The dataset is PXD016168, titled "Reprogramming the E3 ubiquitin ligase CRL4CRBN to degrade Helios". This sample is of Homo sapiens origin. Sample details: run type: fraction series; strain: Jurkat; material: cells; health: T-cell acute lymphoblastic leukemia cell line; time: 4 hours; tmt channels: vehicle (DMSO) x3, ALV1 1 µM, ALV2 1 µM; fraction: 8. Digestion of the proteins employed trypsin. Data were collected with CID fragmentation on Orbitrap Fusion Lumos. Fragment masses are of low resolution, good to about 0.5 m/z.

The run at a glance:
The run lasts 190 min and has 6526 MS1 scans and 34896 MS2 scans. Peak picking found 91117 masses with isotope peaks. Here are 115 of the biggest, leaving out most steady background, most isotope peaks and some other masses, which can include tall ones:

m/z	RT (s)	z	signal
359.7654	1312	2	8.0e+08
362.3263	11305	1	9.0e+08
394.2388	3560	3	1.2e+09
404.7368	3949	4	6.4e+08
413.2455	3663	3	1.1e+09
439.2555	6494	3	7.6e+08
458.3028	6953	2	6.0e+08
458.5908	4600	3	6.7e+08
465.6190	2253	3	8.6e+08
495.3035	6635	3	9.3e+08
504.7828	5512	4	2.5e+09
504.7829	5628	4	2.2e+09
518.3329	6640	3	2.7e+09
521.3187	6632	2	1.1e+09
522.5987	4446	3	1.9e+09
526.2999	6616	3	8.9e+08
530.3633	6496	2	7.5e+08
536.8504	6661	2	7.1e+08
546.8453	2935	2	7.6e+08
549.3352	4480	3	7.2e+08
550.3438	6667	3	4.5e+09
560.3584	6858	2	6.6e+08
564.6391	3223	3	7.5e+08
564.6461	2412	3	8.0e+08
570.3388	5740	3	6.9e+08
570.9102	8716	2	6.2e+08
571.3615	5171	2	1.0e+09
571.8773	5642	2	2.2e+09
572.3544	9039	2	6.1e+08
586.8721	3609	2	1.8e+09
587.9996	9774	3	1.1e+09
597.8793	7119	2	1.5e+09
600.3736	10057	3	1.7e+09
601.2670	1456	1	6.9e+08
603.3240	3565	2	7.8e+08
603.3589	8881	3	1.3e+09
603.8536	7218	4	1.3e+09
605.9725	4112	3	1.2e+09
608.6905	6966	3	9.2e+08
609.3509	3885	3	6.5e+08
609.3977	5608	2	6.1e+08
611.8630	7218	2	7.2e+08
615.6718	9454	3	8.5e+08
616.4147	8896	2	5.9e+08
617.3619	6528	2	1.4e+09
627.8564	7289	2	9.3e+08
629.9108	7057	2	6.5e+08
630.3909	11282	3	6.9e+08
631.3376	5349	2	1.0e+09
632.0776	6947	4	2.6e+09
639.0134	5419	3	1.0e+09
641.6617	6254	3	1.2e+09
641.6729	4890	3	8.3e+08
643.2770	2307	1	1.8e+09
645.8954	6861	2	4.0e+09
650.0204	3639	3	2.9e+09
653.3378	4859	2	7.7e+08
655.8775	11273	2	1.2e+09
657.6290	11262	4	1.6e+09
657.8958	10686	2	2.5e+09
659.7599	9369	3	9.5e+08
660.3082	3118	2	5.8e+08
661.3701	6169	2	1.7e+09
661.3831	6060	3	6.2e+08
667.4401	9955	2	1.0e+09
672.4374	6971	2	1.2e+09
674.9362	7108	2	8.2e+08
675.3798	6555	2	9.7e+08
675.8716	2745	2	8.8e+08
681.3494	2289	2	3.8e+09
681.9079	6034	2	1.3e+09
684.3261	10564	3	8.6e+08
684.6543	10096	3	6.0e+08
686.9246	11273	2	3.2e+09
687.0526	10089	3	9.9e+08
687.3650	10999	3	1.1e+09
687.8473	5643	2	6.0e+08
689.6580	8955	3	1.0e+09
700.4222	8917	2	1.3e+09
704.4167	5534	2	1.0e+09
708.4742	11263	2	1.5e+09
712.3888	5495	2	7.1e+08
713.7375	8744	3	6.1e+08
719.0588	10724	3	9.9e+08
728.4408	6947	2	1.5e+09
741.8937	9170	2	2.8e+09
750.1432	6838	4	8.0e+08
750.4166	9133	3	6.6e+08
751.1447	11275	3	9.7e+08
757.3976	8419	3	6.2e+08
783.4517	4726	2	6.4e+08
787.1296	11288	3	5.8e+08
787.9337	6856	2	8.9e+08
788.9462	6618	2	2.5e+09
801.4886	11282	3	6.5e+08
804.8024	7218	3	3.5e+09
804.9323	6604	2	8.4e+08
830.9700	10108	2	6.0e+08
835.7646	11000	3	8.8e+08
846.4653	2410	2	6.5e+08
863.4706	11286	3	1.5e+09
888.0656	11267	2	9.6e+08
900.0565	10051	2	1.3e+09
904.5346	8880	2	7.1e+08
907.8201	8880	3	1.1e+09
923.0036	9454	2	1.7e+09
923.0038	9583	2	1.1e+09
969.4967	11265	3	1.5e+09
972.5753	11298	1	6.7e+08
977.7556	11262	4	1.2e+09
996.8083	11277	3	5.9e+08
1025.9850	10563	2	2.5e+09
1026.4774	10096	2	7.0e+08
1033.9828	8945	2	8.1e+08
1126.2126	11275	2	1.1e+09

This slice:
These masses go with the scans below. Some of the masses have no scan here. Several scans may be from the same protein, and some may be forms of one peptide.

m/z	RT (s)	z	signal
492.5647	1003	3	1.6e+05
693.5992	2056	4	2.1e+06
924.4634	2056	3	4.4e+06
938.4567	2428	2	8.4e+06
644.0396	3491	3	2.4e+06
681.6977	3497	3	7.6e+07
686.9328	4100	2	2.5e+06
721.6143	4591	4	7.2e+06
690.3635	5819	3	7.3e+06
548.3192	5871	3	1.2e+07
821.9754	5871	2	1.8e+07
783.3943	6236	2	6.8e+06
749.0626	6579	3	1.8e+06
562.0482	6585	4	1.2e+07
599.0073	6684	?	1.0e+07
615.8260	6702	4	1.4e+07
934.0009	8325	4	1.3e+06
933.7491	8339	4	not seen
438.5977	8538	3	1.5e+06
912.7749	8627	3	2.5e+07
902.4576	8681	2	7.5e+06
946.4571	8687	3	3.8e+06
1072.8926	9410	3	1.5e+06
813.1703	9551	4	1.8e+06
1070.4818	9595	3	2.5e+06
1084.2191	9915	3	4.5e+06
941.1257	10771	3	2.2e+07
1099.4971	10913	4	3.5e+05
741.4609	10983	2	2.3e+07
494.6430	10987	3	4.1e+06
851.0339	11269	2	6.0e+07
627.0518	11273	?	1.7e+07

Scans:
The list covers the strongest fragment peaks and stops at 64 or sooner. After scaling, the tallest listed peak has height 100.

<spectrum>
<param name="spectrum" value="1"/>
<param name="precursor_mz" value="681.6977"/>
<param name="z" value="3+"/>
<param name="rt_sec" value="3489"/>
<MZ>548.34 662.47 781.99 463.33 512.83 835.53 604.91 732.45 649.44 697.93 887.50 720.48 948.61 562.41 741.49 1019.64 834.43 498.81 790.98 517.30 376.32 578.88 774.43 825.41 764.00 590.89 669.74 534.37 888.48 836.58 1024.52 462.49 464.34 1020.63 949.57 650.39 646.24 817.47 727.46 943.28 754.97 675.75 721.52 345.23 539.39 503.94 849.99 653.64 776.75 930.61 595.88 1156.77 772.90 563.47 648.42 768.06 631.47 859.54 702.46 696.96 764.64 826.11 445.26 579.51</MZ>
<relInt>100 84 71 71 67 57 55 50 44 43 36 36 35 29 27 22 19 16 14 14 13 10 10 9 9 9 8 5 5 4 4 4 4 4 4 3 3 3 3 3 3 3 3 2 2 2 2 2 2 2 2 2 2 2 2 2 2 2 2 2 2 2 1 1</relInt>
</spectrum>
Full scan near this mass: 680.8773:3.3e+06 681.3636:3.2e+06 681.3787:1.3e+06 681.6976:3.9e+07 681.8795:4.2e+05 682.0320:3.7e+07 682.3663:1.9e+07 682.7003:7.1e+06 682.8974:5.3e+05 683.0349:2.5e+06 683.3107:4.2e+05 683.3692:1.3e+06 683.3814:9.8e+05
What each peak is: 376.32 = y1+; 463.33 = y2+; 562.41 = y3+; 649.44 = y4+; 720.48 = y5+; 835.53 = y6+; 948.61 = y7+; 1019.64 = y8+; 1156.77 = y9+; 578.88 = y9++; 764.00 = y12++; 849.99 = y14++; 345.23 = b1+; 517.30 = b3+; 646.24 = b4+; 774.43 = b5+; 887.50 = b6+; 1024.52 = b7+; 512.83 = b7++; 604.91 = b9++; 662.47 = b10++; 697.93 = b11++; 741.49 = b12++; 790.98 = b13++; 834.43 = b14++; 817.47 = y6-H2O+; 930.61 = y7-H2O+; 754.97 = y12-H2O++; 539.39 = b8-H2O++; 595.88 = b9-H2O++; 732.45 = b12-H2O++; 781.99 = b13-H2O++; 825.41 = b14-H2O++; 548.34 = b8++ or y13+++; 464.34 = y2+ 13C; 563.47 = y3+ 13C; 650.39 = y4+ 13C; 721.52 = y5+ 13C; 836.58 = y6+ 13C; 888.48 = b6+ 13C; 949.57 = y7+ 13C; 1020.63 = y8+ 13C
Matches:
#1 [TMT6plex]-DGDEQLHAIDASVSK[TMT6plex], 0.99

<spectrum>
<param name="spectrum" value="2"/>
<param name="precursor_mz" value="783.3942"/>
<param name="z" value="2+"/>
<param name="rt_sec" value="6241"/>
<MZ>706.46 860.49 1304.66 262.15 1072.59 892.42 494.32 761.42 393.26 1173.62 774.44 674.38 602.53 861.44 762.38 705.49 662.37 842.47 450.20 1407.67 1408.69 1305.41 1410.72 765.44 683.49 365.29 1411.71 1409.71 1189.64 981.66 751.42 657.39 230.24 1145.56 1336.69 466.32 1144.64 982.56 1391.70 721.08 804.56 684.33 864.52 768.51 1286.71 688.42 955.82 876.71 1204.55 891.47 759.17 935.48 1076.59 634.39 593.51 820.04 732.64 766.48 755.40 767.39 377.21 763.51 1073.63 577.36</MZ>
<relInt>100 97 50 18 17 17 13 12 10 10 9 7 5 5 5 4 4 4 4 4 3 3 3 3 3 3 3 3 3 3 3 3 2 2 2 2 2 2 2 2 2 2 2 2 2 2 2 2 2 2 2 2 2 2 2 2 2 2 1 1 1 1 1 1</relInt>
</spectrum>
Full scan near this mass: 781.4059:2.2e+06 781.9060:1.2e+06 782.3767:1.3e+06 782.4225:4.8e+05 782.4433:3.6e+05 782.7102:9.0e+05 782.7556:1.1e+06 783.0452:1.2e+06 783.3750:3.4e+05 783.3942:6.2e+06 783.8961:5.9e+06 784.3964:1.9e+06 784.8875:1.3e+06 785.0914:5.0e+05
What each peak is: 262.15 = y2+; 377.21 = y3+; 674.38 = y6+; 860.49 = y7+; 1072.59 = y9+; 1173.62 = y10+; 393.26 = b1+; 494.32 = b2+; 706.46 = b4+; 892.42 = b5+; 1076.59 = b7+; 1189.64 = b8+; 1304.66 = b9+; 1391.70 = b10+; 657.39 = y6-NH3+; 842.47 = y7-H2O+; 365.29 = a1+; 466.32 = a2+; 774.44 = parent-H2O++; 861.44 = y7+ 13C; 1073.63 = y9+ 13C
Matches:
#1 [TMT6plex]-YTPDWPSLDSR, 0.99

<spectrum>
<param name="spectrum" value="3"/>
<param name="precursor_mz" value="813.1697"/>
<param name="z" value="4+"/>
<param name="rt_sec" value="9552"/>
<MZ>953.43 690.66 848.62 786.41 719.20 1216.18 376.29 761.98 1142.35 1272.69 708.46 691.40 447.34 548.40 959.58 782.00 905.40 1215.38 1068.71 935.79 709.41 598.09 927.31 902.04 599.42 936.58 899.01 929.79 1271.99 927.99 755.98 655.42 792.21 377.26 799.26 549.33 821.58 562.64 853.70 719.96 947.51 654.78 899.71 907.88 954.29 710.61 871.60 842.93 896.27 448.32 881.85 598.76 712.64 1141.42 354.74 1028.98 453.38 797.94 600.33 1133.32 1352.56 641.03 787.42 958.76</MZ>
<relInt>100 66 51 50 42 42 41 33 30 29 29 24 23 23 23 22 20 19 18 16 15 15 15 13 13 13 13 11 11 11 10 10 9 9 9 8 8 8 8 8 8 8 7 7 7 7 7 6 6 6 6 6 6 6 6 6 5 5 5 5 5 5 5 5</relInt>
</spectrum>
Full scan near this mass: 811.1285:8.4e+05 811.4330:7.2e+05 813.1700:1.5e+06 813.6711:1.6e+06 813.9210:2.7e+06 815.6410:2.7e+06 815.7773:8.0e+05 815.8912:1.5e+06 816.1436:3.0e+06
What each peak is: 376.29 = y1+; 447.34 = y2+; 548.40 = y3+; 708.46 = y4+; 354.74 = y4++; 821.58 = y5+; 453.38 = b7++; 562.64 = b9++; 598.09 = b10++; 654.78 = b11++; 690.66 = b12++; 719.20 = b13++; 1215.38 = b22++; 1271.99 = b23++; 691.40 = y4-NH3+; 377.26 = y1+ 13C; 448.32 = y2+ 13C; 549.33 = y3+ 13C; 709.41 = y4+ 13C
Matches:
#1 [TMT6plex]-HTGPGILSMANAGPNTNGSQFFIC[Carbamidomethyl]TAK[TMT6plex], 0.99

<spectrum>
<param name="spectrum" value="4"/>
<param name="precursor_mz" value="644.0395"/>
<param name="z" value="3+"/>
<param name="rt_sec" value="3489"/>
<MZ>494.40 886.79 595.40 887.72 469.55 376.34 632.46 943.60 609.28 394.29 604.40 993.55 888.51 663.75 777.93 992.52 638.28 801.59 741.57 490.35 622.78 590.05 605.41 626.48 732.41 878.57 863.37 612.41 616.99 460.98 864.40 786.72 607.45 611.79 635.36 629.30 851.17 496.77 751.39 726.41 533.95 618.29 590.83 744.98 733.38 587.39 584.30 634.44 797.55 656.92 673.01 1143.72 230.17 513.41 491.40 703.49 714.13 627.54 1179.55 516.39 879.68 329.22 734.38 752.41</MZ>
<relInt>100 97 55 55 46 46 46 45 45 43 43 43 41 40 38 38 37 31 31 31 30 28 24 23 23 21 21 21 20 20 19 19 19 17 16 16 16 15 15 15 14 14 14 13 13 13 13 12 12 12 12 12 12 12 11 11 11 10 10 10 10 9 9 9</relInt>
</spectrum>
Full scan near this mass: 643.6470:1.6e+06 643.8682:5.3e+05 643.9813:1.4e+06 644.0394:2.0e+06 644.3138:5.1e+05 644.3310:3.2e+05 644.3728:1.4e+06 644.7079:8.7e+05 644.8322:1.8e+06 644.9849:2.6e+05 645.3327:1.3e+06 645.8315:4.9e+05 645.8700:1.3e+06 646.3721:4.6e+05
What each peak is: 394.29 = y5++; 494.40 = y7++; 595.40 = y9++; 744.98 = y12++; 801.59 = y13++; 329.22 = b1+; 513.41 = b3+; 626.48 = b4+; 741.57 = b5+; 943.60 = b7+; 1143.72 = b9+; 878.57 = b13++; 638.28 = parent-H2O+++; 627.54 = b4+ 13C
Matches:
#1 [TMT6plex]-VIAIDSDAESPAK[TMT6plex]R, 0.99

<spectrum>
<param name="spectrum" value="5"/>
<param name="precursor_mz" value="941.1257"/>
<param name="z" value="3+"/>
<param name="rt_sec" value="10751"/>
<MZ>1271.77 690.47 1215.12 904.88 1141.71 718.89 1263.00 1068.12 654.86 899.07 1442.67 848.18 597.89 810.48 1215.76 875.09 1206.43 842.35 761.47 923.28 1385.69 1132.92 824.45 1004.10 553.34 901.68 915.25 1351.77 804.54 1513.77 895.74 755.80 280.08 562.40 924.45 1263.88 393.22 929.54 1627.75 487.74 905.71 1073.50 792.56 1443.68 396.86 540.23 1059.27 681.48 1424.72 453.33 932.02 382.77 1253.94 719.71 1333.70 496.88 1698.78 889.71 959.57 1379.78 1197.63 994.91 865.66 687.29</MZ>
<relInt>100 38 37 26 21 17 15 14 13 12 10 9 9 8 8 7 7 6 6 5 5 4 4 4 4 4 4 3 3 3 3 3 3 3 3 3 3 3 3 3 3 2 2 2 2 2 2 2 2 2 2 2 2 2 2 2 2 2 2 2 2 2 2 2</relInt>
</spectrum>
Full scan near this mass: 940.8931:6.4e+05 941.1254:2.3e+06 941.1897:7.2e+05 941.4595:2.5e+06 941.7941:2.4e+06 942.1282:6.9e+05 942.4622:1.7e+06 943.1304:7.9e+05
Against scan 3, this peptide measures about 428.29 Da lighter. Shared peaks include that scan's b9++, b10++, b11++, b12++, b13++, b22++ and b23++. Moved by the same mass: scan 3's y4+ to 280.08 (y2+ here), y5+ to 393.22 (y3+ here).
What each peak is: 280.08 = y2+; 393.22 = y3+; 540.23 = y4+; 687.29 = y5+; 1073.50 = y9+; 1385.69 = y12+; 1442.67 = y13+; 1513.77 = y14+; 1627.75 = y15+; 1698.78 = y16+; 792.56 = b6+; 396.86 = b6++; 562.40 = b9++; 597.89 = b10++; 654.86 = b11++; 1379.78 = b12+; 690.47 = b12++; 718.89 = b13++; 824.45 = b15++; 875.09 = b16++; 1004.10 = b19++; 1068.12 = b20++; 1141.71 = b21++; 1215.12 = b22++; 1271.77 = b23++; 1424.72 = y13-H2O+; 681.48 = b12-H2O++; 1263.00 = b23-H2O++ or b23-NH3++; 1443.68 = y13+ 13C
Matches:
#1 [TMT6plex]-HTGPGILSMANAGPNTNGSQFFIC[Carbamidomethyl]T, 0.99

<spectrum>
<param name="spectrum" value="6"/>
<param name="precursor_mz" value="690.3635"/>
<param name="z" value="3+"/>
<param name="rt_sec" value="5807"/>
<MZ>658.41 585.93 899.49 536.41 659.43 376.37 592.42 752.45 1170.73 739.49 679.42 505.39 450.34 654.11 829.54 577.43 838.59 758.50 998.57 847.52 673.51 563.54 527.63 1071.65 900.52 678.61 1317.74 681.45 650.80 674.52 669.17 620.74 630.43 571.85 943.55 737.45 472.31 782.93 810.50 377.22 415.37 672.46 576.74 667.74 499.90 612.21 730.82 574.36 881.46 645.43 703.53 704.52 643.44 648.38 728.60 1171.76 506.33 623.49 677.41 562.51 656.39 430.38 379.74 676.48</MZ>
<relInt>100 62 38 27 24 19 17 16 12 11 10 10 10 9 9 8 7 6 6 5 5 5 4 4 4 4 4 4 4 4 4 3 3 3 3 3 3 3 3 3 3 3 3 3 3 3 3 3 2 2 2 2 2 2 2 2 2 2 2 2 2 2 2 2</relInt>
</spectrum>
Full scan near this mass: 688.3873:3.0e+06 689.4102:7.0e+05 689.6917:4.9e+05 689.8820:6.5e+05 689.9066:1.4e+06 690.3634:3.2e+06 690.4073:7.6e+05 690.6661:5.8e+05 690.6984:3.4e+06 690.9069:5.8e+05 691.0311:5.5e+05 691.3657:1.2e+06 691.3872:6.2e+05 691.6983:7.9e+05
What each peak is: 376.37 = y1+; 505.39 = y2+; 592.42 = y3+; 752.45 = y4+; 899.49 = y5+; 450.34 = y5++; 998.57 = y6+; 499.90 = y6++; 430.38 = b2+; 645.43 = b5+; 758.50 = b6+; 829.54 = b7+; 415.37 = b7++; 943.55 = b8+; 472.31 = b8++; 1071.65 = b9+; 536.41 = b9++; 1170.73 = b10+; 585.93 = b10++; 1317.74 = b11+; 739.49 = b12++; 847.52 = b14++; 574.36 = y3-H2O+; 881.46 = y5-H2O+; 377.22 = y1+ 13C; 506.33 = y2+ 13C; 900.52 = y5+ 13C; 1171.76 = b10+ 13C
Matches:
#1 [TMT6plex]-AEGTGLANQVFC[Carbamidomethyl]SEK[TMT6plex], 0.99

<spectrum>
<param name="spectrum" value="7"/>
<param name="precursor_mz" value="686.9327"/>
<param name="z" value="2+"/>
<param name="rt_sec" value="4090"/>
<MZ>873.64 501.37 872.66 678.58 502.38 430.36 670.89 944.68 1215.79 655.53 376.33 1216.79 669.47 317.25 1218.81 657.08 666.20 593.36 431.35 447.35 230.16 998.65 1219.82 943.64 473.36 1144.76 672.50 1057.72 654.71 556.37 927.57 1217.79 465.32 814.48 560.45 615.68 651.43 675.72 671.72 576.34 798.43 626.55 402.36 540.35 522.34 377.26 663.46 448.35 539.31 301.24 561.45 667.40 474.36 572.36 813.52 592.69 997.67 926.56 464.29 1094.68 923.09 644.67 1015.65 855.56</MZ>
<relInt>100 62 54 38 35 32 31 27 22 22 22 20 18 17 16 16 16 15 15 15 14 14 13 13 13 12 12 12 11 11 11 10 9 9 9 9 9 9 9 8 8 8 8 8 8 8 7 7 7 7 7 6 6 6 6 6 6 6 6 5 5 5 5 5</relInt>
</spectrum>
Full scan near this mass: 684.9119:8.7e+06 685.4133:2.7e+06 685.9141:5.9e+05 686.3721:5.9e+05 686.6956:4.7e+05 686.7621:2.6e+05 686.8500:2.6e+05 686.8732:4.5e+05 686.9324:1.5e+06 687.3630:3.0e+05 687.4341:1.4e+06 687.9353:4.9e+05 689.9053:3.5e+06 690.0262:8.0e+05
What each peak is: 376.33 = y1+; 447.35 = y2+; 560.45 = y3+; 872.66 = y6+; 943.64 = y7+; 317.25 = b1+; 430.36 = b2+; 501.37 = b3+; 813.52 = b6+; 997.67 = b8+; 855.56 = y6-NH3+; 402.36 = a2+; 473.36 = a3+; 377.26 = y1+ 13C
Matches:
#1 [TMT6plex]-SLAPSQLAK[TMT6plex], 0.99

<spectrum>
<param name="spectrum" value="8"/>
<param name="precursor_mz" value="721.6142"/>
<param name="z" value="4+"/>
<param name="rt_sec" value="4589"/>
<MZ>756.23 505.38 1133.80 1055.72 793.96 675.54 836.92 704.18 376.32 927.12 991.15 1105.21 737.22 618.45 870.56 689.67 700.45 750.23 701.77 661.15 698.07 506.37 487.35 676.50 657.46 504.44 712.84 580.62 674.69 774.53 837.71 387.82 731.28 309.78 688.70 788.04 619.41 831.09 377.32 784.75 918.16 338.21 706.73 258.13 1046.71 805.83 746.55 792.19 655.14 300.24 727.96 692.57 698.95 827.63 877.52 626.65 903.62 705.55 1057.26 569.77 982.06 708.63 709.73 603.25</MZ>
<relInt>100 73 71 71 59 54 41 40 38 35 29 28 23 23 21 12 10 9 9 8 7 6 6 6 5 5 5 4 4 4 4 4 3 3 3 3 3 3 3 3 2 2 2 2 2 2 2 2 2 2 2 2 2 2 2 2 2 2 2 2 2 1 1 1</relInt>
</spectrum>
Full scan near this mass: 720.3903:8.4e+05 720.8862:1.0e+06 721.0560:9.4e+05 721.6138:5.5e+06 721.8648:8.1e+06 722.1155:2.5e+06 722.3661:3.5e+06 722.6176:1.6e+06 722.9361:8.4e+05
What each peak is: 376.32 = y1+; 505.38 = y2+; 618.45 = y3+; 309.78 = y3++; 675.54 = y4+; 338.21 = y4++; 774.53 = y5+; 387.82 = y5++; 805.83 = b15++; 870.56 = b16++; 927.12 = b17++; 991.15 = b18++; 1055.72 = b19++; 704.18 = b19+++; 1105.21 = b20++; 737.22 = b20+++; 1133.80 = b21++; 756.23 = b21+++; 793.96 = b22+++; 836.92 = b23+++; 487.35 = y2-H2O+; 657.46 = y4-H2O+; 700.45 = y17-H2O+++; 750.23 = b7-NH3+ or b21-H2O+++; 377.32 = y1+ 13C; 506.37 = y2+ 13C; 619.41 = y3+ 13C; 676.50 = y4+ 13C
Matches:
#1 NLEEGHSSTVAAHYNELQEVGLEK[TMT6plex], 0.90

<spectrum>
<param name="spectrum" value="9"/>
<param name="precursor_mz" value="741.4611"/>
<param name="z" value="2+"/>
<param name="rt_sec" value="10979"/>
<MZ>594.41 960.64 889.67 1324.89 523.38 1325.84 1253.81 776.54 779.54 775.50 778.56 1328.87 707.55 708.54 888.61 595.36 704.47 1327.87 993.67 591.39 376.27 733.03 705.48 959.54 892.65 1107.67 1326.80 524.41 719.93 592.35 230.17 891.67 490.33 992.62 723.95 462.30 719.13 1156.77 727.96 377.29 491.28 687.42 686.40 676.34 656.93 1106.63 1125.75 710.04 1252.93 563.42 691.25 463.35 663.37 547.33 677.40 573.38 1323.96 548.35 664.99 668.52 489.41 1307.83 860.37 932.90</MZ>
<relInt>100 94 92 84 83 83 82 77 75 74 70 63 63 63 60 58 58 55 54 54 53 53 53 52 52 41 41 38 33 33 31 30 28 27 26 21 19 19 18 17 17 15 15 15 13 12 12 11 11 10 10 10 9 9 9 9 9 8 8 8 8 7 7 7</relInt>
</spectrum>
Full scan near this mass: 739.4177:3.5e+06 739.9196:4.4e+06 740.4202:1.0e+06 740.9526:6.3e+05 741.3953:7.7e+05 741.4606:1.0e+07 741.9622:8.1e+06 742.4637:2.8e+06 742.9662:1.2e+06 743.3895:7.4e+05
What each peak is: 376.27 = y1+; 523.38 = y2+; 594.41 = y3+; 707.55 = y4+; 778.56 = y5+; 891.67 = y6+; 992.62 = y7+; 490.33 = b2+; 591.39 = b3+; 704.47 = b4+; 775.50 = b5+; 888.61 = b6+; 959.54 = b7+; 1106.63 = b8+; 573.38 = b3-H2O+; 686.40 = b4-H2O+; 462.30 = a2+; 563.42 = a3+; 377.29 = y1+ 13C; 524.41 = y2+ 13C
Matches:
#1 [TMT6plex]-PYTLALAFK[TMT6plex], 0.99

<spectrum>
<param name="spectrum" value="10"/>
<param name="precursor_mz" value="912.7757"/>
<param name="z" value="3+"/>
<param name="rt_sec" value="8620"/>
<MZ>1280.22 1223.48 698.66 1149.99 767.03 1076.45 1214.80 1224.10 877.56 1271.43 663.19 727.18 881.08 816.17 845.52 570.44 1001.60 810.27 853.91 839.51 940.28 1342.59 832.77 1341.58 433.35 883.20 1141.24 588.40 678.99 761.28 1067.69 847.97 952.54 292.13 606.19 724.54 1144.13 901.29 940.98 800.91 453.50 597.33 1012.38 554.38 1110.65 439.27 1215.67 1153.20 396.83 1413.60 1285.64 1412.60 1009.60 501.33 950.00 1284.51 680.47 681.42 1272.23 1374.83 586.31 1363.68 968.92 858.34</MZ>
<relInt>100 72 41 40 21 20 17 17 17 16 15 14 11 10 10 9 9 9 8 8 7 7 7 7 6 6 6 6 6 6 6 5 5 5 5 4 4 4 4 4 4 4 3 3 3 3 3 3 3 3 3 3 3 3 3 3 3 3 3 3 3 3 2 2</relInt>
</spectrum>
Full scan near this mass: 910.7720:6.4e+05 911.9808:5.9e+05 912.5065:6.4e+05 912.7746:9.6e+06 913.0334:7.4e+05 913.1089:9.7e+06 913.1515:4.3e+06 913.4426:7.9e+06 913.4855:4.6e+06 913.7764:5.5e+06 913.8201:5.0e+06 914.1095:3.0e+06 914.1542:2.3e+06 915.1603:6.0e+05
What each peak is: 292.13 = y2+; 439.27 = y3+; 586.31 = y4+; 858.34 = y7+; 1284.51 = y11+; 1341.58 = y12+; 1412.60 = y13+; 396.83 = b6++; 570.44 = b9++; 663.19 = b11++; 698.66 = b12++; 727.18 = b13++; 883.20 = b16++; 1076.45 = b20++; 1149.99 = b21++; 1223.48 = b22++; 1271.43 = b23-NH3++; 877.56 = a7+; 1413.60 = y13+ 13C
Matches:
#1 [TMT6plex]-HTGPGILSM[Oxidation]ANAGPNTNGSQFFIC[Carbamidomethyl], 0.99

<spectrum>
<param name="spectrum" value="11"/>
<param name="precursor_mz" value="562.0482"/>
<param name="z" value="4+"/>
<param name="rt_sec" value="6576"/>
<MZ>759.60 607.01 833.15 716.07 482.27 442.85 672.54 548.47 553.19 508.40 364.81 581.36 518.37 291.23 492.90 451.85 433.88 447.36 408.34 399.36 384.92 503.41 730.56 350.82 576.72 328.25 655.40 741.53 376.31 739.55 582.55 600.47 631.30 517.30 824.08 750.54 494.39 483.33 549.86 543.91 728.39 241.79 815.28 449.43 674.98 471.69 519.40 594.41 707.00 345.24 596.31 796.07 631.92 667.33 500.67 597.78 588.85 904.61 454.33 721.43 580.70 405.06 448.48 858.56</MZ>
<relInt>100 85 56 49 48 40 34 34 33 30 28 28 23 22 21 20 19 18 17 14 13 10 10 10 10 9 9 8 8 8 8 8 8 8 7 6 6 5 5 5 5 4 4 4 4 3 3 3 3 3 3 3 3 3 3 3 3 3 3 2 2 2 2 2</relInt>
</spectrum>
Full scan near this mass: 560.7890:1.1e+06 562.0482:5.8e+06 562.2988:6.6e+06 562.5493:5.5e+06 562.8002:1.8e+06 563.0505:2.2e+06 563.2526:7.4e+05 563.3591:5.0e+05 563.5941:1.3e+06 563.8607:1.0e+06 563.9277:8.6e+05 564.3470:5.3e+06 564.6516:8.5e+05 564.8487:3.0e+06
What each peak is: 376.31 = y1+; 447.36 = y2+; 518.37 = y3+; 655.40 = y4+; 328.25 = y4++; 384.92 = y5++; 492.90 = y7++; 607.01 = y9++; 672.54 = y10++; 716.07 = y11++; 759.60 = y12++; 833.15 = y13++; 345.24 = b1+; 482.27 = b2+; 581.36 = b3+; 291.23 = b3++; 728.39 = b4+; 364.81 = b4++; 408.34 = b5++; 451.85 = b6++; 631.30 = b9++; 674.98 = b10++; 739.55 = b11++; 796.07 = b12++; 576.72 = b13+++; 600.47 = b14+++; 730.56 = b11-H2O++; 454.33 = a2+; 553.19 = a3+; 448.48 = y2+ 13C; 483.33 = b2+ 13C; 519.40 = y3+ 13C; 582.55 = b3+ 13C
Matches:
#1 [TMT6plex]-DHVFSSMVESELHAAK[TMT6plex], 0.99

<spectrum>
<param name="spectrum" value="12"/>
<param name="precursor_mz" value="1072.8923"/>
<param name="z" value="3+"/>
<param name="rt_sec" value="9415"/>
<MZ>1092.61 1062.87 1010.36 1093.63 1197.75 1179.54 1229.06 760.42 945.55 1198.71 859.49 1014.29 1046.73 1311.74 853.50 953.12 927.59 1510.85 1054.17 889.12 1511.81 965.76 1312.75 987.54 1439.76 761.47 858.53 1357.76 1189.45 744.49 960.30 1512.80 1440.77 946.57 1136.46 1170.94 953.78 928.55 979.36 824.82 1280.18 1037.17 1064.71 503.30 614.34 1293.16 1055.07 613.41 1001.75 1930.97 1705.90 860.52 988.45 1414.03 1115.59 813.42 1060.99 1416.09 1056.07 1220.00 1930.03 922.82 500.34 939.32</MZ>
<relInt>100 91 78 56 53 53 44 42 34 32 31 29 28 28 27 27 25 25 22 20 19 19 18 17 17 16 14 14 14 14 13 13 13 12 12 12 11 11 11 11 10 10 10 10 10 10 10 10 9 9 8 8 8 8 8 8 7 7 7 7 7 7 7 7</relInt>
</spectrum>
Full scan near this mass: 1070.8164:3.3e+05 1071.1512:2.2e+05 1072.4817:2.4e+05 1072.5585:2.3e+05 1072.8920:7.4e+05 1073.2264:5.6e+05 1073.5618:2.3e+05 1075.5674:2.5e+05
What each peak is: 503.30 = y4+; 760.42 = y7+; 859.49 = y8+; 987.54 = y9+; 1197.75 = y11+; 1312.75 = y12+; 1440.77 = y13+; 824.82 = y15++; 1062.87 = y20++; 1136.46 = y21++; 1416.09 = y27++; 500.34 = b4+; 613.41 = b5+; 744.49 = b6+; 858.53 = b7+; 945.55 = b8+; 1092.61 = b9+; 889.12 = b16++; 953.12 = b17++; 1010.36 = b18++; 1115.59 = b20++; 1179.54 = b21++; 1229.06 = b22++; 1293.16 = b24++; 1357.76 = b25++; 614.34 = y5-H2O+; 1054.17 = y20-H2O++; 927.59 = b8-H2O+; 1001.75 = b18-H2O++; 853.50 = y16++ or b15++; 1511.81 = y14+ or b13+; 1705.90 = y16+ or b15+; 761.47 = y7+ 13C; 860.52 = y8+ 13C; 946.57 = b8+ 13C; 988.45 = y9+ 13C; 1093.63 = b9+ 13C; 1198.71 = y11+ 13C
Matches:
#1 [TMT6plex]-GVGGLMNSFPPPQGHAQN[Deamidated]PLQVGAELQSR, 0.80
#2 [TMT6plex]-GVGGLMNSFPPPQGHAQ[Deamidated]NPLQVGAELQSR, 0.05
#3 another sequence or form, 0.15

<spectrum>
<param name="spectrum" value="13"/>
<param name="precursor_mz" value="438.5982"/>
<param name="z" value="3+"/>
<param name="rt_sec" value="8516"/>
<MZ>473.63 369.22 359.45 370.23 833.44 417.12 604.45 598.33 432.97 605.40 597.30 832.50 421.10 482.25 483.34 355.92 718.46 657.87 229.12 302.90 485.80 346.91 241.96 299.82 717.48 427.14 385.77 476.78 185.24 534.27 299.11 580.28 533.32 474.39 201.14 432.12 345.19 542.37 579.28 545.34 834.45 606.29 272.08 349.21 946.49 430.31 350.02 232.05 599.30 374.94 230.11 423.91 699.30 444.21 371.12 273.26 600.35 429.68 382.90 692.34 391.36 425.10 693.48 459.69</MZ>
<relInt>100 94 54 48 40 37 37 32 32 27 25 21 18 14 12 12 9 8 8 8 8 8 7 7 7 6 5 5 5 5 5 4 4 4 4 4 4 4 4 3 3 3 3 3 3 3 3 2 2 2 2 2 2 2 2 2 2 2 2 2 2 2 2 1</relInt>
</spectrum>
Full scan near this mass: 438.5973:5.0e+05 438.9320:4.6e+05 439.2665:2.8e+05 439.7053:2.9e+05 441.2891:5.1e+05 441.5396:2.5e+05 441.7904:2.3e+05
What each peak is: 369.22 = y3+; 185.24 = y3++; 482.25 = y4+; 597.30 = y5+; 299.11 = y5++; 355.92 = y6++; 533.32 = b3+; 604.45 = b4+; 302.90 = b4++; 717.48 = b5+; 359.45 = b5++; 832.50 = b6+; 417.12 = b6++; 473.63 = b7++; 580.28 = y5-NH3+; 432.97 = parent-H2O+++
Matches:
#1 [TMT6plex]-VGFALDLPPR, 0.99

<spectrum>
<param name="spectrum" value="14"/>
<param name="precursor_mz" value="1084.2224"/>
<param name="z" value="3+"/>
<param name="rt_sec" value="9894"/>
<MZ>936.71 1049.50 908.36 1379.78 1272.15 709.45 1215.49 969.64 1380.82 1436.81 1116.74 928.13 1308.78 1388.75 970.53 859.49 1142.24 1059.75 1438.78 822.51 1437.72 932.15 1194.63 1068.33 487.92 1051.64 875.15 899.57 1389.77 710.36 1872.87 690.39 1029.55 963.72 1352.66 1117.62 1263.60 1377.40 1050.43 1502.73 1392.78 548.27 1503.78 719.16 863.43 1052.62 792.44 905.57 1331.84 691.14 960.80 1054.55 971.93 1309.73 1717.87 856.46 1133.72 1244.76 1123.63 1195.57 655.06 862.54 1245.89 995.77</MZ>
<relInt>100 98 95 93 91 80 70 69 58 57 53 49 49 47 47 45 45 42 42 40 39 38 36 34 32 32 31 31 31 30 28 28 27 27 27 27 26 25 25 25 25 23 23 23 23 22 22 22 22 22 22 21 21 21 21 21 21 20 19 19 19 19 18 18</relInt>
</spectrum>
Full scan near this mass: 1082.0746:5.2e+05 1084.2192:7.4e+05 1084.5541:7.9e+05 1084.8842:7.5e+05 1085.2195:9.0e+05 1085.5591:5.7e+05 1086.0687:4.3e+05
What each peak is: none made
Matches: no confident match

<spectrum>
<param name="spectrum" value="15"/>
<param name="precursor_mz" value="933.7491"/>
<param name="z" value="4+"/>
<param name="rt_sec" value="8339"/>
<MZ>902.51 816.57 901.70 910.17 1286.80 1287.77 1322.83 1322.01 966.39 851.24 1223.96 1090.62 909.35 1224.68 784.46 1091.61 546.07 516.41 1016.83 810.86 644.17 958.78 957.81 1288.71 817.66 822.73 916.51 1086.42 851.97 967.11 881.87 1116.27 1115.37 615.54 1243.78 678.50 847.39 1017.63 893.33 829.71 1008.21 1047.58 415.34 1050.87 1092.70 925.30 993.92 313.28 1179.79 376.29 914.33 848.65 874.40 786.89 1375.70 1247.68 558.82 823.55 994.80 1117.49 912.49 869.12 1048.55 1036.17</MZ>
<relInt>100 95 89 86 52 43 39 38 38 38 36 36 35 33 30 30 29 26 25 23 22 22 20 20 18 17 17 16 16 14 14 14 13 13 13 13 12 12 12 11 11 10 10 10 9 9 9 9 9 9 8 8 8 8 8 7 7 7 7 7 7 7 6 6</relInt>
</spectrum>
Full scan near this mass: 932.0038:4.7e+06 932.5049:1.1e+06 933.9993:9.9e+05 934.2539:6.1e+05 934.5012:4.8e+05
What each peak is: 376.29 = y1+; 678.50 = y4+; 1090.62 = y8+; 546.07 = y8++; 1286.80 = y10+; 644.17 = y10++; 822.73 = y11++; 851.24 = y12++; 901.70 = y13++; 993.92 = y15++; 1050.87 = y16++; 1115.37 = y17++; 786.89 = y18+++; 847.39 = b6+; 1047.58 = b8+; 1247.68 = b10+; 1375.70 = b11+; 874.40 = b14++; 909.35 = b15++; 966.39 = b16++; 1016.83 = b17++; 1223.96 = b19++; 1322.01 = b21++; 1036.17 = b18-H2O++; 1048.55 = b8+ 13C; 1091.61 = y8+ 13C; 1287.77 = y10+ 13C
Matches:
#1 [TMT6plex]-STGDWAEASLQQENAITGK[TMT6plex]PVPDSLNSTK[TMT6plex], 0.99

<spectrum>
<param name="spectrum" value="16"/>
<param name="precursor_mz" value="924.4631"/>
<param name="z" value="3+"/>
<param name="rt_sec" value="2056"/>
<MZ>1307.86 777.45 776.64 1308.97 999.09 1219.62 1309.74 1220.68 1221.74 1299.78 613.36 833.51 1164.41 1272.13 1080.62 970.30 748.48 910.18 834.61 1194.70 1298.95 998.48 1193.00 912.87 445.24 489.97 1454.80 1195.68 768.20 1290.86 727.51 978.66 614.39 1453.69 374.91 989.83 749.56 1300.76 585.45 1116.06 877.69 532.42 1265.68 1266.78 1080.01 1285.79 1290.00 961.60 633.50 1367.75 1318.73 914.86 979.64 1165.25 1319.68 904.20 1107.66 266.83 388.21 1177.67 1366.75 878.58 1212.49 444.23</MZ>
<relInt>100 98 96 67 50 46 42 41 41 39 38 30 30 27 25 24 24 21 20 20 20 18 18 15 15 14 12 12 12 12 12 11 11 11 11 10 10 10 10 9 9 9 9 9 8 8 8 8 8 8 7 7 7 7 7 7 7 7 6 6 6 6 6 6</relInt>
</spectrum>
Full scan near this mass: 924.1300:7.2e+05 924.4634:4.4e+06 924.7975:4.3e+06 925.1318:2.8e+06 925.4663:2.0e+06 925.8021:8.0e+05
What each peak is: 532.42 = y2+; 266.83 = y2++; 748.48 = y4+; 374.91 = y4++; 978.66 = y6+; 489.97 = y6++; 1107.66 = y7+; 1194.70 = y8+; 1265.68 = y9+; 633.50 = y9++; 1366.75 = y10+; 1453.69 = y11+; 727.51 = y11++; 970.30 = y16++; 998.48 = y17++; 1080.01 = y18++; 1164.41 = y20++; 1193.00 = y21++; 388.21 = b2+; 445.24 = b3+; 613.36 = b5+; 833.51 = b7+; 1219.62 = b11+; 1318.73 = b12+; 1177.67 = y8-NH3+; 877.69 = y5+ or y14++; 614.39 = b5+ 13C; 749.56 = y4+ 13C; 979.64 = y6+ 13C; 1195.68 = y8+ 13C; 1220.68 = b11+ 13C; 1266.78 = y9+ 13C; 1319.68 = b12+ 13C; 1454.80 = y11+ 13C
Matches:
#1 [TMT6plex]-TGGPAYGPSSDVSTASETESEK[TMT6plex]R, 0.99

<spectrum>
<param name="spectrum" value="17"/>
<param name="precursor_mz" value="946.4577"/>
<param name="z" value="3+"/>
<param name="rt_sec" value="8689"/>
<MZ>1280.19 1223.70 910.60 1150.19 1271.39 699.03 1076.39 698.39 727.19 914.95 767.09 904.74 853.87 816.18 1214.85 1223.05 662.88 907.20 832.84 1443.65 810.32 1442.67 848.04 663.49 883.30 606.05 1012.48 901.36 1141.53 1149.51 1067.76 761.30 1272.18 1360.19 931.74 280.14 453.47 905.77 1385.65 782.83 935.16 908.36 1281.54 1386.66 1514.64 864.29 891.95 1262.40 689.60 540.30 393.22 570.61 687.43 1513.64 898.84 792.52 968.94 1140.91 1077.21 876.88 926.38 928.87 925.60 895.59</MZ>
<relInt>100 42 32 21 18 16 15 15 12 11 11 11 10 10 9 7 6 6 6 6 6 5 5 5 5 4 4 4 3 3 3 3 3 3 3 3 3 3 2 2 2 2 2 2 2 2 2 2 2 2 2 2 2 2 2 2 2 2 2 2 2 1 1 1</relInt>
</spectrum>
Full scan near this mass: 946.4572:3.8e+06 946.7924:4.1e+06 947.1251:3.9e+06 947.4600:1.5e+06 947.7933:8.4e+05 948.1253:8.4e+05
Against scan 5, this peptide measures about 16.00 Da heavier. The peaks in common include scan 5's y2+, y12+, y13+ and y14+. Moved by the same mass, divided by the ion's charge: that scan's b10++ to 606.05, b11++ to 662.88, b12++ to 698.39, b13++ to 727.19, b16++ to 883.30.
What each peak is: 280.14 = y2+; 1385.65 = y12+; 1442.67 = y13+; 1513.64 = y14+; 453.47 = b7++; 606.05 = b10++; 662.88 = b11++; 698.39 = b12++; 727.19 = b13++; 883.30 = b16++; 1076.39 = b20++; 1149.51 = b21++; 1223.05 = b22++; 1271.39 = y11-NH3+ or b23-NH3++; 1386.66 = y12+ 13C; 1443.65 = y13+ 13C; 1514.64 = y14+ 13C
Matches:
#1 [TMT6plex]-HTGPGILSM[Oxidation]ANAGPNTNGSQFFIC[Carbamidomethyl]T, 0.99

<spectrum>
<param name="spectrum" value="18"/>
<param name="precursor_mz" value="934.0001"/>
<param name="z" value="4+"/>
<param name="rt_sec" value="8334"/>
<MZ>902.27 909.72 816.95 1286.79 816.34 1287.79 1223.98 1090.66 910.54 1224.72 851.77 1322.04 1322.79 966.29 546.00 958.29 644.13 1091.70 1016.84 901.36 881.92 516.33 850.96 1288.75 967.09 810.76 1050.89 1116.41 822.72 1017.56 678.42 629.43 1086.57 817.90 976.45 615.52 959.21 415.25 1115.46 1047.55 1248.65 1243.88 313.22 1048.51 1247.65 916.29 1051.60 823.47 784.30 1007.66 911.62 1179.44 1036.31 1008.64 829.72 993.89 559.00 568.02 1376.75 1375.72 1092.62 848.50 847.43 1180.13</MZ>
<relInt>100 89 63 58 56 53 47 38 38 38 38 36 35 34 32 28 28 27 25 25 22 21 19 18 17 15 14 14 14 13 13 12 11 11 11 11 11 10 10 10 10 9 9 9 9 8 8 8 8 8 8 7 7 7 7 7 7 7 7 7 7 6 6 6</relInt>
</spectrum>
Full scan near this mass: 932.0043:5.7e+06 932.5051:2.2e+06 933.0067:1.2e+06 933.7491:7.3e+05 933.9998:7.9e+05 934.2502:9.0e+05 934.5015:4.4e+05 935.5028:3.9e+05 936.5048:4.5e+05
What each peak is: 678.42 = y4+; 1090.66 = y8+; 546.00 = y8++; 1286.79 = y10+; 644.13 = y10++; 822.72 = y11++; 850.96 = y12++; 958.29 = y14++; 993.89 = y15++; 1050.89 = y16++; 1115.46 = y17++; 1179.44 = y18++; 847.43 = b6+; 976.45 = b7+; 1047.55 = b8+; 1247.65 = b10+; 1375.72 = b11+; 816.95 = b13++; 909.72 = b15++; 966.29 = b16++; 1016.84 = b17++; 1223.98 = b19++; 1322.04 = b21++; 1116.41 = b9-H2O+; 1007.66 = b17-H2O++; 1091.70 = y8+ 13C; 1287.79 = y10+ 13C; 1376.75 = b11+ 13C
Matches:
#1 [TMT6plex]-STGDWAEASLQQENAITGK[TMT6plex]PVPDSLNSTK[TMT6plex] as its M+1 isotope, 0.90
#2 [TMT6plex]-STGDWAEASLQQEN[Deamidated]AITGK[TMT6plex]PVPDSLNSTK[TMT6plex], 0.05

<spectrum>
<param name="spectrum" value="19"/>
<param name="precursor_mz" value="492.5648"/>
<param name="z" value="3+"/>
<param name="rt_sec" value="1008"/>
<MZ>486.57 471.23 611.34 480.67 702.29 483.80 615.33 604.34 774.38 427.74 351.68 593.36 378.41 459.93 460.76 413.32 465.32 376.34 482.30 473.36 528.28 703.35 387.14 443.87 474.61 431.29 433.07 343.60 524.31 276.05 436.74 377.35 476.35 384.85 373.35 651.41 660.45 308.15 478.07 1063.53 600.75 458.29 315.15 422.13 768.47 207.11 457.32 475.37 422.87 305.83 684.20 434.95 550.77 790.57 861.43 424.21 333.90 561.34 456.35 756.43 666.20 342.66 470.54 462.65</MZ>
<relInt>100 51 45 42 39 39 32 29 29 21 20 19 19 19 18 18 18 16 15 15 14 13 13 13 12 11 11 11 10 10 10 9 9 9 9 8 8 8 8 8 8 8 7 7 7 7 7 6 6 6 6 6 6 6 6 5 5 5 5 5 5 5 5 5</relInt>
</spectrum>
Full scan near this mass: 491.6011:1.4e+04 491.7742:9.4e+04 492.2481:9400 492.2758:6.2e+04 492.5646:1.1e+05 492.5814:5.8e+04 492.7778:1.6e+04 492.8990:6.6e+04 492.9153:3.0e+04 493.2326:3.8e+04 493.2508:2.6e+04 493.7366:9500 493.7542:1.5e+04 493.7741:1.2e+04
What each peak is: 276.05 = y2+; 413.32 = y3+; 207.11 = y3++; 528.28 = y4+; 615.33 = y5+; 308.15 = y5++; 702.29 = y6+; 351.68 = y6++; 524.31 = b2+; 611.34 = b3+; 774.38 = b4+; 861.43 = b5+; 431.29 = b5++; 1063.53 = b7+; 600.75 = b8++; 651.41 = b9++; 342.66 = y6-H2O++; 424.21 = y7-H2O++; 593.36 = b3-H2O+; 756.43 = b4-H2O+; 486.57 = parent-H2O+++; 703.35 = y6+ 13C
Matches:
#1 [TMT6plex]-MYSYSSDHTR, 0.99

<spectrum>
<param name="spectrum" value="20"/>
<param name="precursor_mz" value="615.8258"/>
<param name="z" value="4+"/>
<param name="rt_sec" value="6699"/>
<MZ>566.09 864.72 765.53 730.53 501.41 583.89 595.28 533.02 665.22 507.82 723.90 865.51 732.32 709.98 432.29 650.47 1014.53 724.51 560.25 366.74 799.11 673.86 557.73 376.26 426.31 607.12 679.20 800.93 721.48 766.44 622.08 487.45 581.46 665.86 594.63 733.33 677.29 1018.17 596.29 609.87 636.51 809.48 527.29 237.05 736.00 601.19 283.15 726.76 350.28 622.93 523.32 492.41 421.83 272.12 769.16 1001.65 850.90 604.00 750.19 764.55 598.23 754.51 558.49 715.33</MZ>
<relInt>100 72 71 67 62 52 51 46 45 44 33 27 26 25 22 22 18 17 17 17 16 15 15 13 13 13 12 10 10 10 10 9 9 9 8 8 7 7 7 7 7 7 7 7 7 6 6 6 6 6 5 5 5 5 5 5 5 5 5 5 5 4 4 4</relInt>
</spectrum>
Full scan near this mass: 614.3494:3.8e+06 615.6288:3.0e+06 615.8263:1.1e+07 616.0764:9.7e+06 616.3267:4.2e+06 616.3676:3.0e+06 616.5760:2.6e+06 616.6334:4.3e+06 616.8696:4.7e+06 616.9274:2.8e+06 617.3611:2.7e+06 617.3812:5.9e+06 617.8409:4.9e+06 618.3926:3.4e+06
What each peak is: 272.12 = y2+; 432.29 = y3+; 595.28 = y4+; 732.32 = y5+; 366.74 = y5++; 1014.53 = y8+; 507.82 = y8++; 581.46 = y9++; 609.87 = y10++; 673.86 = y11++; 730.53 = y12++; 487.45 = y12+++; 799.11 = y13++; 533.02 = y13+++; 566.09 = y14+++; 1018.17 = y17++; 679.20 = y17+++; 426.31 = b2+; 523.32 = b3+; 636.51 = b4+; 765.53 = b5+; 1001.65 = b7+; 501.41 = b7++; 622.08 = b9++; 650.47 = b10++; 723.90 = b11++; 800.93 = b13++; 864.72 = b6+ or b14++; 596.29 = y4+ 13C; 733.33 = y5+ 13C; 766.44 = b5+ 13C
Matches:
#1 [TMT6plex]-PVPLEVHIQGFPGQHYC[Carbamidomethyl]PR, 0.99

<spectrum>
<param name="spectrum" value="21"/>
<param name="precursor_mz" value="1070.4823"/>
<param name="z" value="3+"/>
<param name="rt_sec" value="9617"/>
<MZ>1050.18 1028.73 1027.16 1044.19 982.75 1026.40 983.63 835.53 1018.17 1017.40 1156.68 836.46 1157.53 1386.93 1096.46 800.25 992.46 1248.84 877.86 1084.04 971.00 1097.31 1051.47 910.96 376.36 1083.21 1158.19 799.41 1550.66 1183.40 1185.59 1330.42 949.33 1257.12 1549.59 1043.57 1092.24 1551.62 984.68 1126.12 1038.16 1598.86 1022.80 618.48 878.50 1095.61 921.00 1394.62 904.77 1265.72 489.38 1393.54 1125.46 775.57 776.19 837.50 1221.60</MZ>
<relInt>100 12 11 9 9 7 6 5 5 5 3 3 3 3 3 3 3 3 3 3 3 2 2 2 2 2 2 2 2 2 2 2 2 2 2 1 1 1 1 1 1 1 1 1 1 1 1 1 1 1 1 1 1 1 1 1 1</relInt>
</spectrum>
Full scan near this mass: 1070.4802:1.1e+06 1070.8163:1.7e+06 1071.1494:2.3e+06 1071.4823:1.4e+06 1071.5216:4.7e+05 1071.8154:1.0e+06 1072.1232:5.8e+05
What each peak is: 376.36 = y1+; 992.46 = b8+; 1158.19 = y17-H2O++
Matches:
#1 [TMT6plex]-SDGESDGDEFVHRDN[Deamidated]GERDNNEEK[TMT6plex], 0.35
#2 [TMT6plex]-SDGESDGDEFVHRDNGERDNN[Deamidated]EEK[TMT6plex], 0.10
#3 [TMT6plex]-SDGESDGDEFVHRDNGERDN[Deamidated]NEEK[TMT6plex], 0.10
#4 another sequence or form, 0.45

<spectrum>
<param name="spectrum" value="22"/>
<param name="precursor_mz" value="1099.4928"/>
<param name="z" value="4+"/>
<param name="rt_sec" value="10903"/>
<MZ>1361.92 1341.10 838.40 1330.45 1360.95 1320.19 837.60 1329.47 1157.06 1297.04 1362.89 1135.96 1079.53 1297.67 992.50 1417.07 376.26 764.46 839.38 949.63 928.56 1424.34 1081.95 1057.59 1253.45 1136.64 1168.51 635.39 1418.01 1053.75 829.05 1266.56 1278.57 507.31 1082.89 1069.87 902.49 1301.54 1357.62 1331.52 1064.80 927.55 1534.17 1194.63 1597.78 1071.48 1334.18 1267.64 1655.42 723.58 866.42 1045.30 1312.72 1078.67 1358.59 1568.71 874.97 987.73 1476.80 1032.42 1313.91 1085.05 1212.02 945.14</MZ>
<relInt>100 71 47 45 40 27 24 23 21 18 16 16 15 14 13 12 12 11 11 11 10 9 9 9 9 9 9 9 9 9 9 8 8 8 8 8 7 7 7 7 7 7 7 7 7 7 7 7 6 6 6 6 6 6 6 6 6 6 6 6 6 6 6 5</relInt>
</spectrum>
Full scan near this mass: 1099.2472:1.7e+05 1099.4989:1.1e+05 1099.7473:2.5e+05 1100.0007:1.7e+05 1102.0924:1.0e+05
What each peak is: 376.26 = y1+; 507.31 = y2+; 635.39 = y3+; 764.46 = y4+; 927.55 = y5+; 1330.45 = y8+; 723.58 = y9++; 837.60 = y11++; 1357.62 = b9+; 1253.45 = b19++; 1297.04 = b20++; 1360.95 = b21++; 1331.52 = y8+ 13C; 1358.59 = b9+ 13C
Matches:
#1 [TMT6plex]-VDEYYIEDTPIYGNLDDM[Oxidation]ISEPMDENC[Carbamidomethyl]YEQMK[TMT6plex] as its M+1 isotope, 0.80
#2 [TMT6plex]-VDEYYIEDTPIYGN[Deamidated]LDDM[Oxidation]ISEPMDENC[Carbamidomethyl]YEQMK[TMT6plex], 0.05
#3 another sequence or form, 0.15

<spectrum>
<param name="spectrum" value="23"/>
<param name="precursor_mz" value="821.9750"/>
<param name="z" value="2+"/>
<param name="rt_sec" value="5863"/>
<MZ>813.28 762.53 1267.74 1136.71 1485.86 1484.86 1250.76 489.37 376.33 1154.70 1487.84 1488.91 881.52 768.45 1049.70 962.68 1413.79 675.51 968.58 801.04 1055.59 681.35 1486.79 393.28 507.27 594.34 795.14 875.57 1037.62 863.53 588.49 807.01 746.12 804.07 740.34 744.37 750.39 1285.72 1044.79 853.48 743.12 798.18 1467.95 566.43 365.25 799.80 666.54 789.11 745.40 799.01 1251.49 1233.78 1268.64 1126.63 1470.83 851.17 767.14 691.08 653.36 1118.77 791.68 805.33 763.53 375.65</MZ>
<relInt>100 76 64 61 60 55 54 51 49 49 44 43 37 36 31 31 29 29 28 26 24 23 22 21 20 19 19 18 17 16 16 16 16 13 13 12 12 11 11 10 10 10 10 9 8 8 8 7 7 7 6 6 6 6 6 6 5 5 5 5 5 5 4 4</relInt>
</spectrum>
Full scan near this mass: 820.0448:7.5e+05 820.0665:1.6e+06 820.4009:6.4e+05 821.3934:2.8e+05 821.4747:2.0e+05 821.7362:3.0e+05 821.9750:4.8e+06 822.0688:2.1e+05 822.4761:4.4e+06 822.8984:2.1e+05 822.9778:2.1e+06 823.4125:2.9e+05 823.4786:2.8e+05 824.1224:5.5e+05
What each peak is: 376.33 = y1+; 489.37 = y2+; 588.49 = y3+; 675.51 = y4+; 762.53 = y5+; 875.57 = y6+; 962.68 = y7+; 1049.70 = y8+; 1136.71 = y9+; 1250.76 = y10+; 393.28 = b1+; 507.27 = b2+; 594.34 = b3+; 681.35 = b4+; 768.45 = b5+; 881.52 = b6+; 968.58 = b7+; 1055.59 = b8+; 1154.70 = b9+; 1267.74 = b10+; 1118.77 = y9-H2O+; 1233.78 = y10-NH3+; 750.39 = b5-H2O+; 863.53 = b6-H2O+; 1037.62 = b8-H2O+; 365.25 = a1+; 566.43 = a3+; 653.36 = a4+; 853.48 = a6+; 1126.63 = a9+; 813.28 = parent-H2O++; 763.53 = y5+ 13C; 1268.64 = b10+ 13C
Matches:
#1 [TMT6plex]-YNSSSISSVLK[TMT6plex], 0.99

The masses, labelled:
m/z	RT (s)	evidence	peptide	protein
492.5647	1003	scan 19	[TMT6plex]-MYSYSSDHTR	TRAT1
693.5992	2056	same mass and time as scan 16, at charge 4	[TMT6plex]-TGGPAYGPSSDVSTASETESEK[TMT6plex]R	FXR2
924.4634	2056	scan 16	[TMT6plex]-TGGPAYGPSSDVSTASETESEK[TMT6plex]R	FXR2
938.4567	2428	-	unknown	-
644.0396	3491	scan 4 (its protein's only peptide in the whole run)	[TMT6plex]-VIAIDSDAESPAK[TMT6plex]R	RBL1 (rests on one peptide)
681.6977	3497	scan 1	[TMT6plex]-DGDEQLHAIDASVSK[TMT6plex]	TRAT1
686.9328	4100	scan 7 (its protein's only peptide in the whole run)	[TMT6plex]-SLAPSQLAK[TMT6plex]	RAD54L (rests on one peptide)
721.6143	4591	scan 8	NLEEGHSSTVAAHYNELQEVGLEK[TMT6plex]	RNMT
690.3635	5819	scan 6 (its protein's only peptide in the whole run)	[TMT6plex]-AEGTGLANQVFC[Carbamidomethyl]SEK[TMT6plex]	BICD2 (rests on one peptide)
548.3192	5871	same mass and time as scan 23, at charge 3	[TMT6plex]-YNSSSISSVLK[TMT6plex]	FXR2
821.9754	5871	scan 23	[TMT6plex]-YNSSSISSVLK[TMT6plex]	FXR2
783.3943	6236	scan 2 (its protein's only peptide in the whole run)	[TMT6plex]-YTPDWPSLDSR	FUCA1 (rests on one peptide)
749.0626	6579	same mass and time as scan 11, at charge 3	[TMT6plex]-DHVFSSMVESELHAAK[TMT6plex]	ASCC3
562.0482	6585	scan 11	[TMT6plex]-DHVFSSMVESELHAAK[TMT6plex]	ASCC3
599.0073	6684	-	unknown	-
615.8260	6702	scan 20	[TMT6plex]-PVPLEVHIQGFPGQHYC[Carbamidomethyl]PR	ASCC3
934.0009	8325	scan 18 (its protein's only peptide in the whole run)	[TMT6plex]-STGDWAEASLQQENAITGK[TMT6plex]PVPDSLNSTK[TMT6plex] as its M+1 isotope	RTN3 (rests on one peptide)
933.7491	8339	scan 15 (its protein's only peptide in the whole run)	[TMT6plex]-STGDWAEASLQQENAITGK[TMT6plex]PVPDSLNSTK[TMT6plex]	RTN3 (rests on one peptide)
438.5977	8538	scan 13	[TMT6plex]-VGFALDLPPR	WBP11
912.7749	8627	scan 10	[TMT6plex]-HTGPGILSM[Oxidation]ANAGPNTNGSQFFIC[Carbamidomethyl]	PPIA
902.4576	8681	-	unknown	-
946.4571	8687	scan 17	[TMT6plex]-HTGPGILSM[Oxidation]ANAGPNTNGSQFFIC[Carbamidomethyl]T	PPIA
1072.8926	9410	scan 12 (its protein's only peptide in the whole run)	[TMT6plex]-GVGGLMNSFPPPQGHAQN[Deamidated]PLQVGAELQSR (uncertain)	MAZ (rests on one peptide)
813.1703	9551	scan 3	[TMT6plex]-HTGPGILSMANAGPNTNGSQFFIC[Carbamidomethyl]TAK[TMT6plex]	PPIA
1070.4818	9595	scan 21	[TMT6plex]-SDGESDGDEFVHRDN[Deamidated]GERDNNEEK[TMT6plex] (only a guess)	WBP11, if the peptide is right
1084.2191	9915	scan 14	unknown	-
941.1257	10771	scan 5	[TMT6plex]-HTGPGILSMANAGPNTNGSQFFIC[Carbamidomethyl]T	PPIA
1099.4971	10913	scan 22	[TMT6plex]-VDEYYIEDTPIYGNLDDM[Oxidation]ISEPMDENC[Carbamidomethyl]YEQMK[TMT6plex] as its M+1 isotope (uncertain)	TRAT1
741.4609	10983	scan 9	[TMT6plex]-PYTLALAFK[TMT6plex]	MTHFS
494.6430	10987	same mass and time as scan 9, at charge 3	[TMT6plex]-PYTLALAFK[TMT6plex]	MTHFS
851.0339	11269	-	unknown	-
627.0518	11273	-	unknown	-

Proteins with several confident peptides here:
- Scans 1, 19 and 22: 3 peptides of T-cell receptor-associated transmembrane adapter 1 (TRAT1, Q6PIZ9). These scans cover residues 42-83 and 135-149 of its 186 residues.
- Scans 3, 5, 10 and 17: 3 peptides of Peptidyl-prolyl cis-trans isomerase A (PPIA, P62937). These scans cover residues 92-118 of its 165 residues.
- Scans 11 and 20: 2 peptides of Activating signal cointegrator 1 complex subunit 3 (ASCC3, Q8N3C0). These scans cover residues 1519-1537 and 2007-2022 of its 2202 residues.
- Scans 16 and 23: 2 peptides of RNA-binding protein FXR2 (FXR2, P51116). These scans cover residues 438-460 and 502-512 of its 673 residues.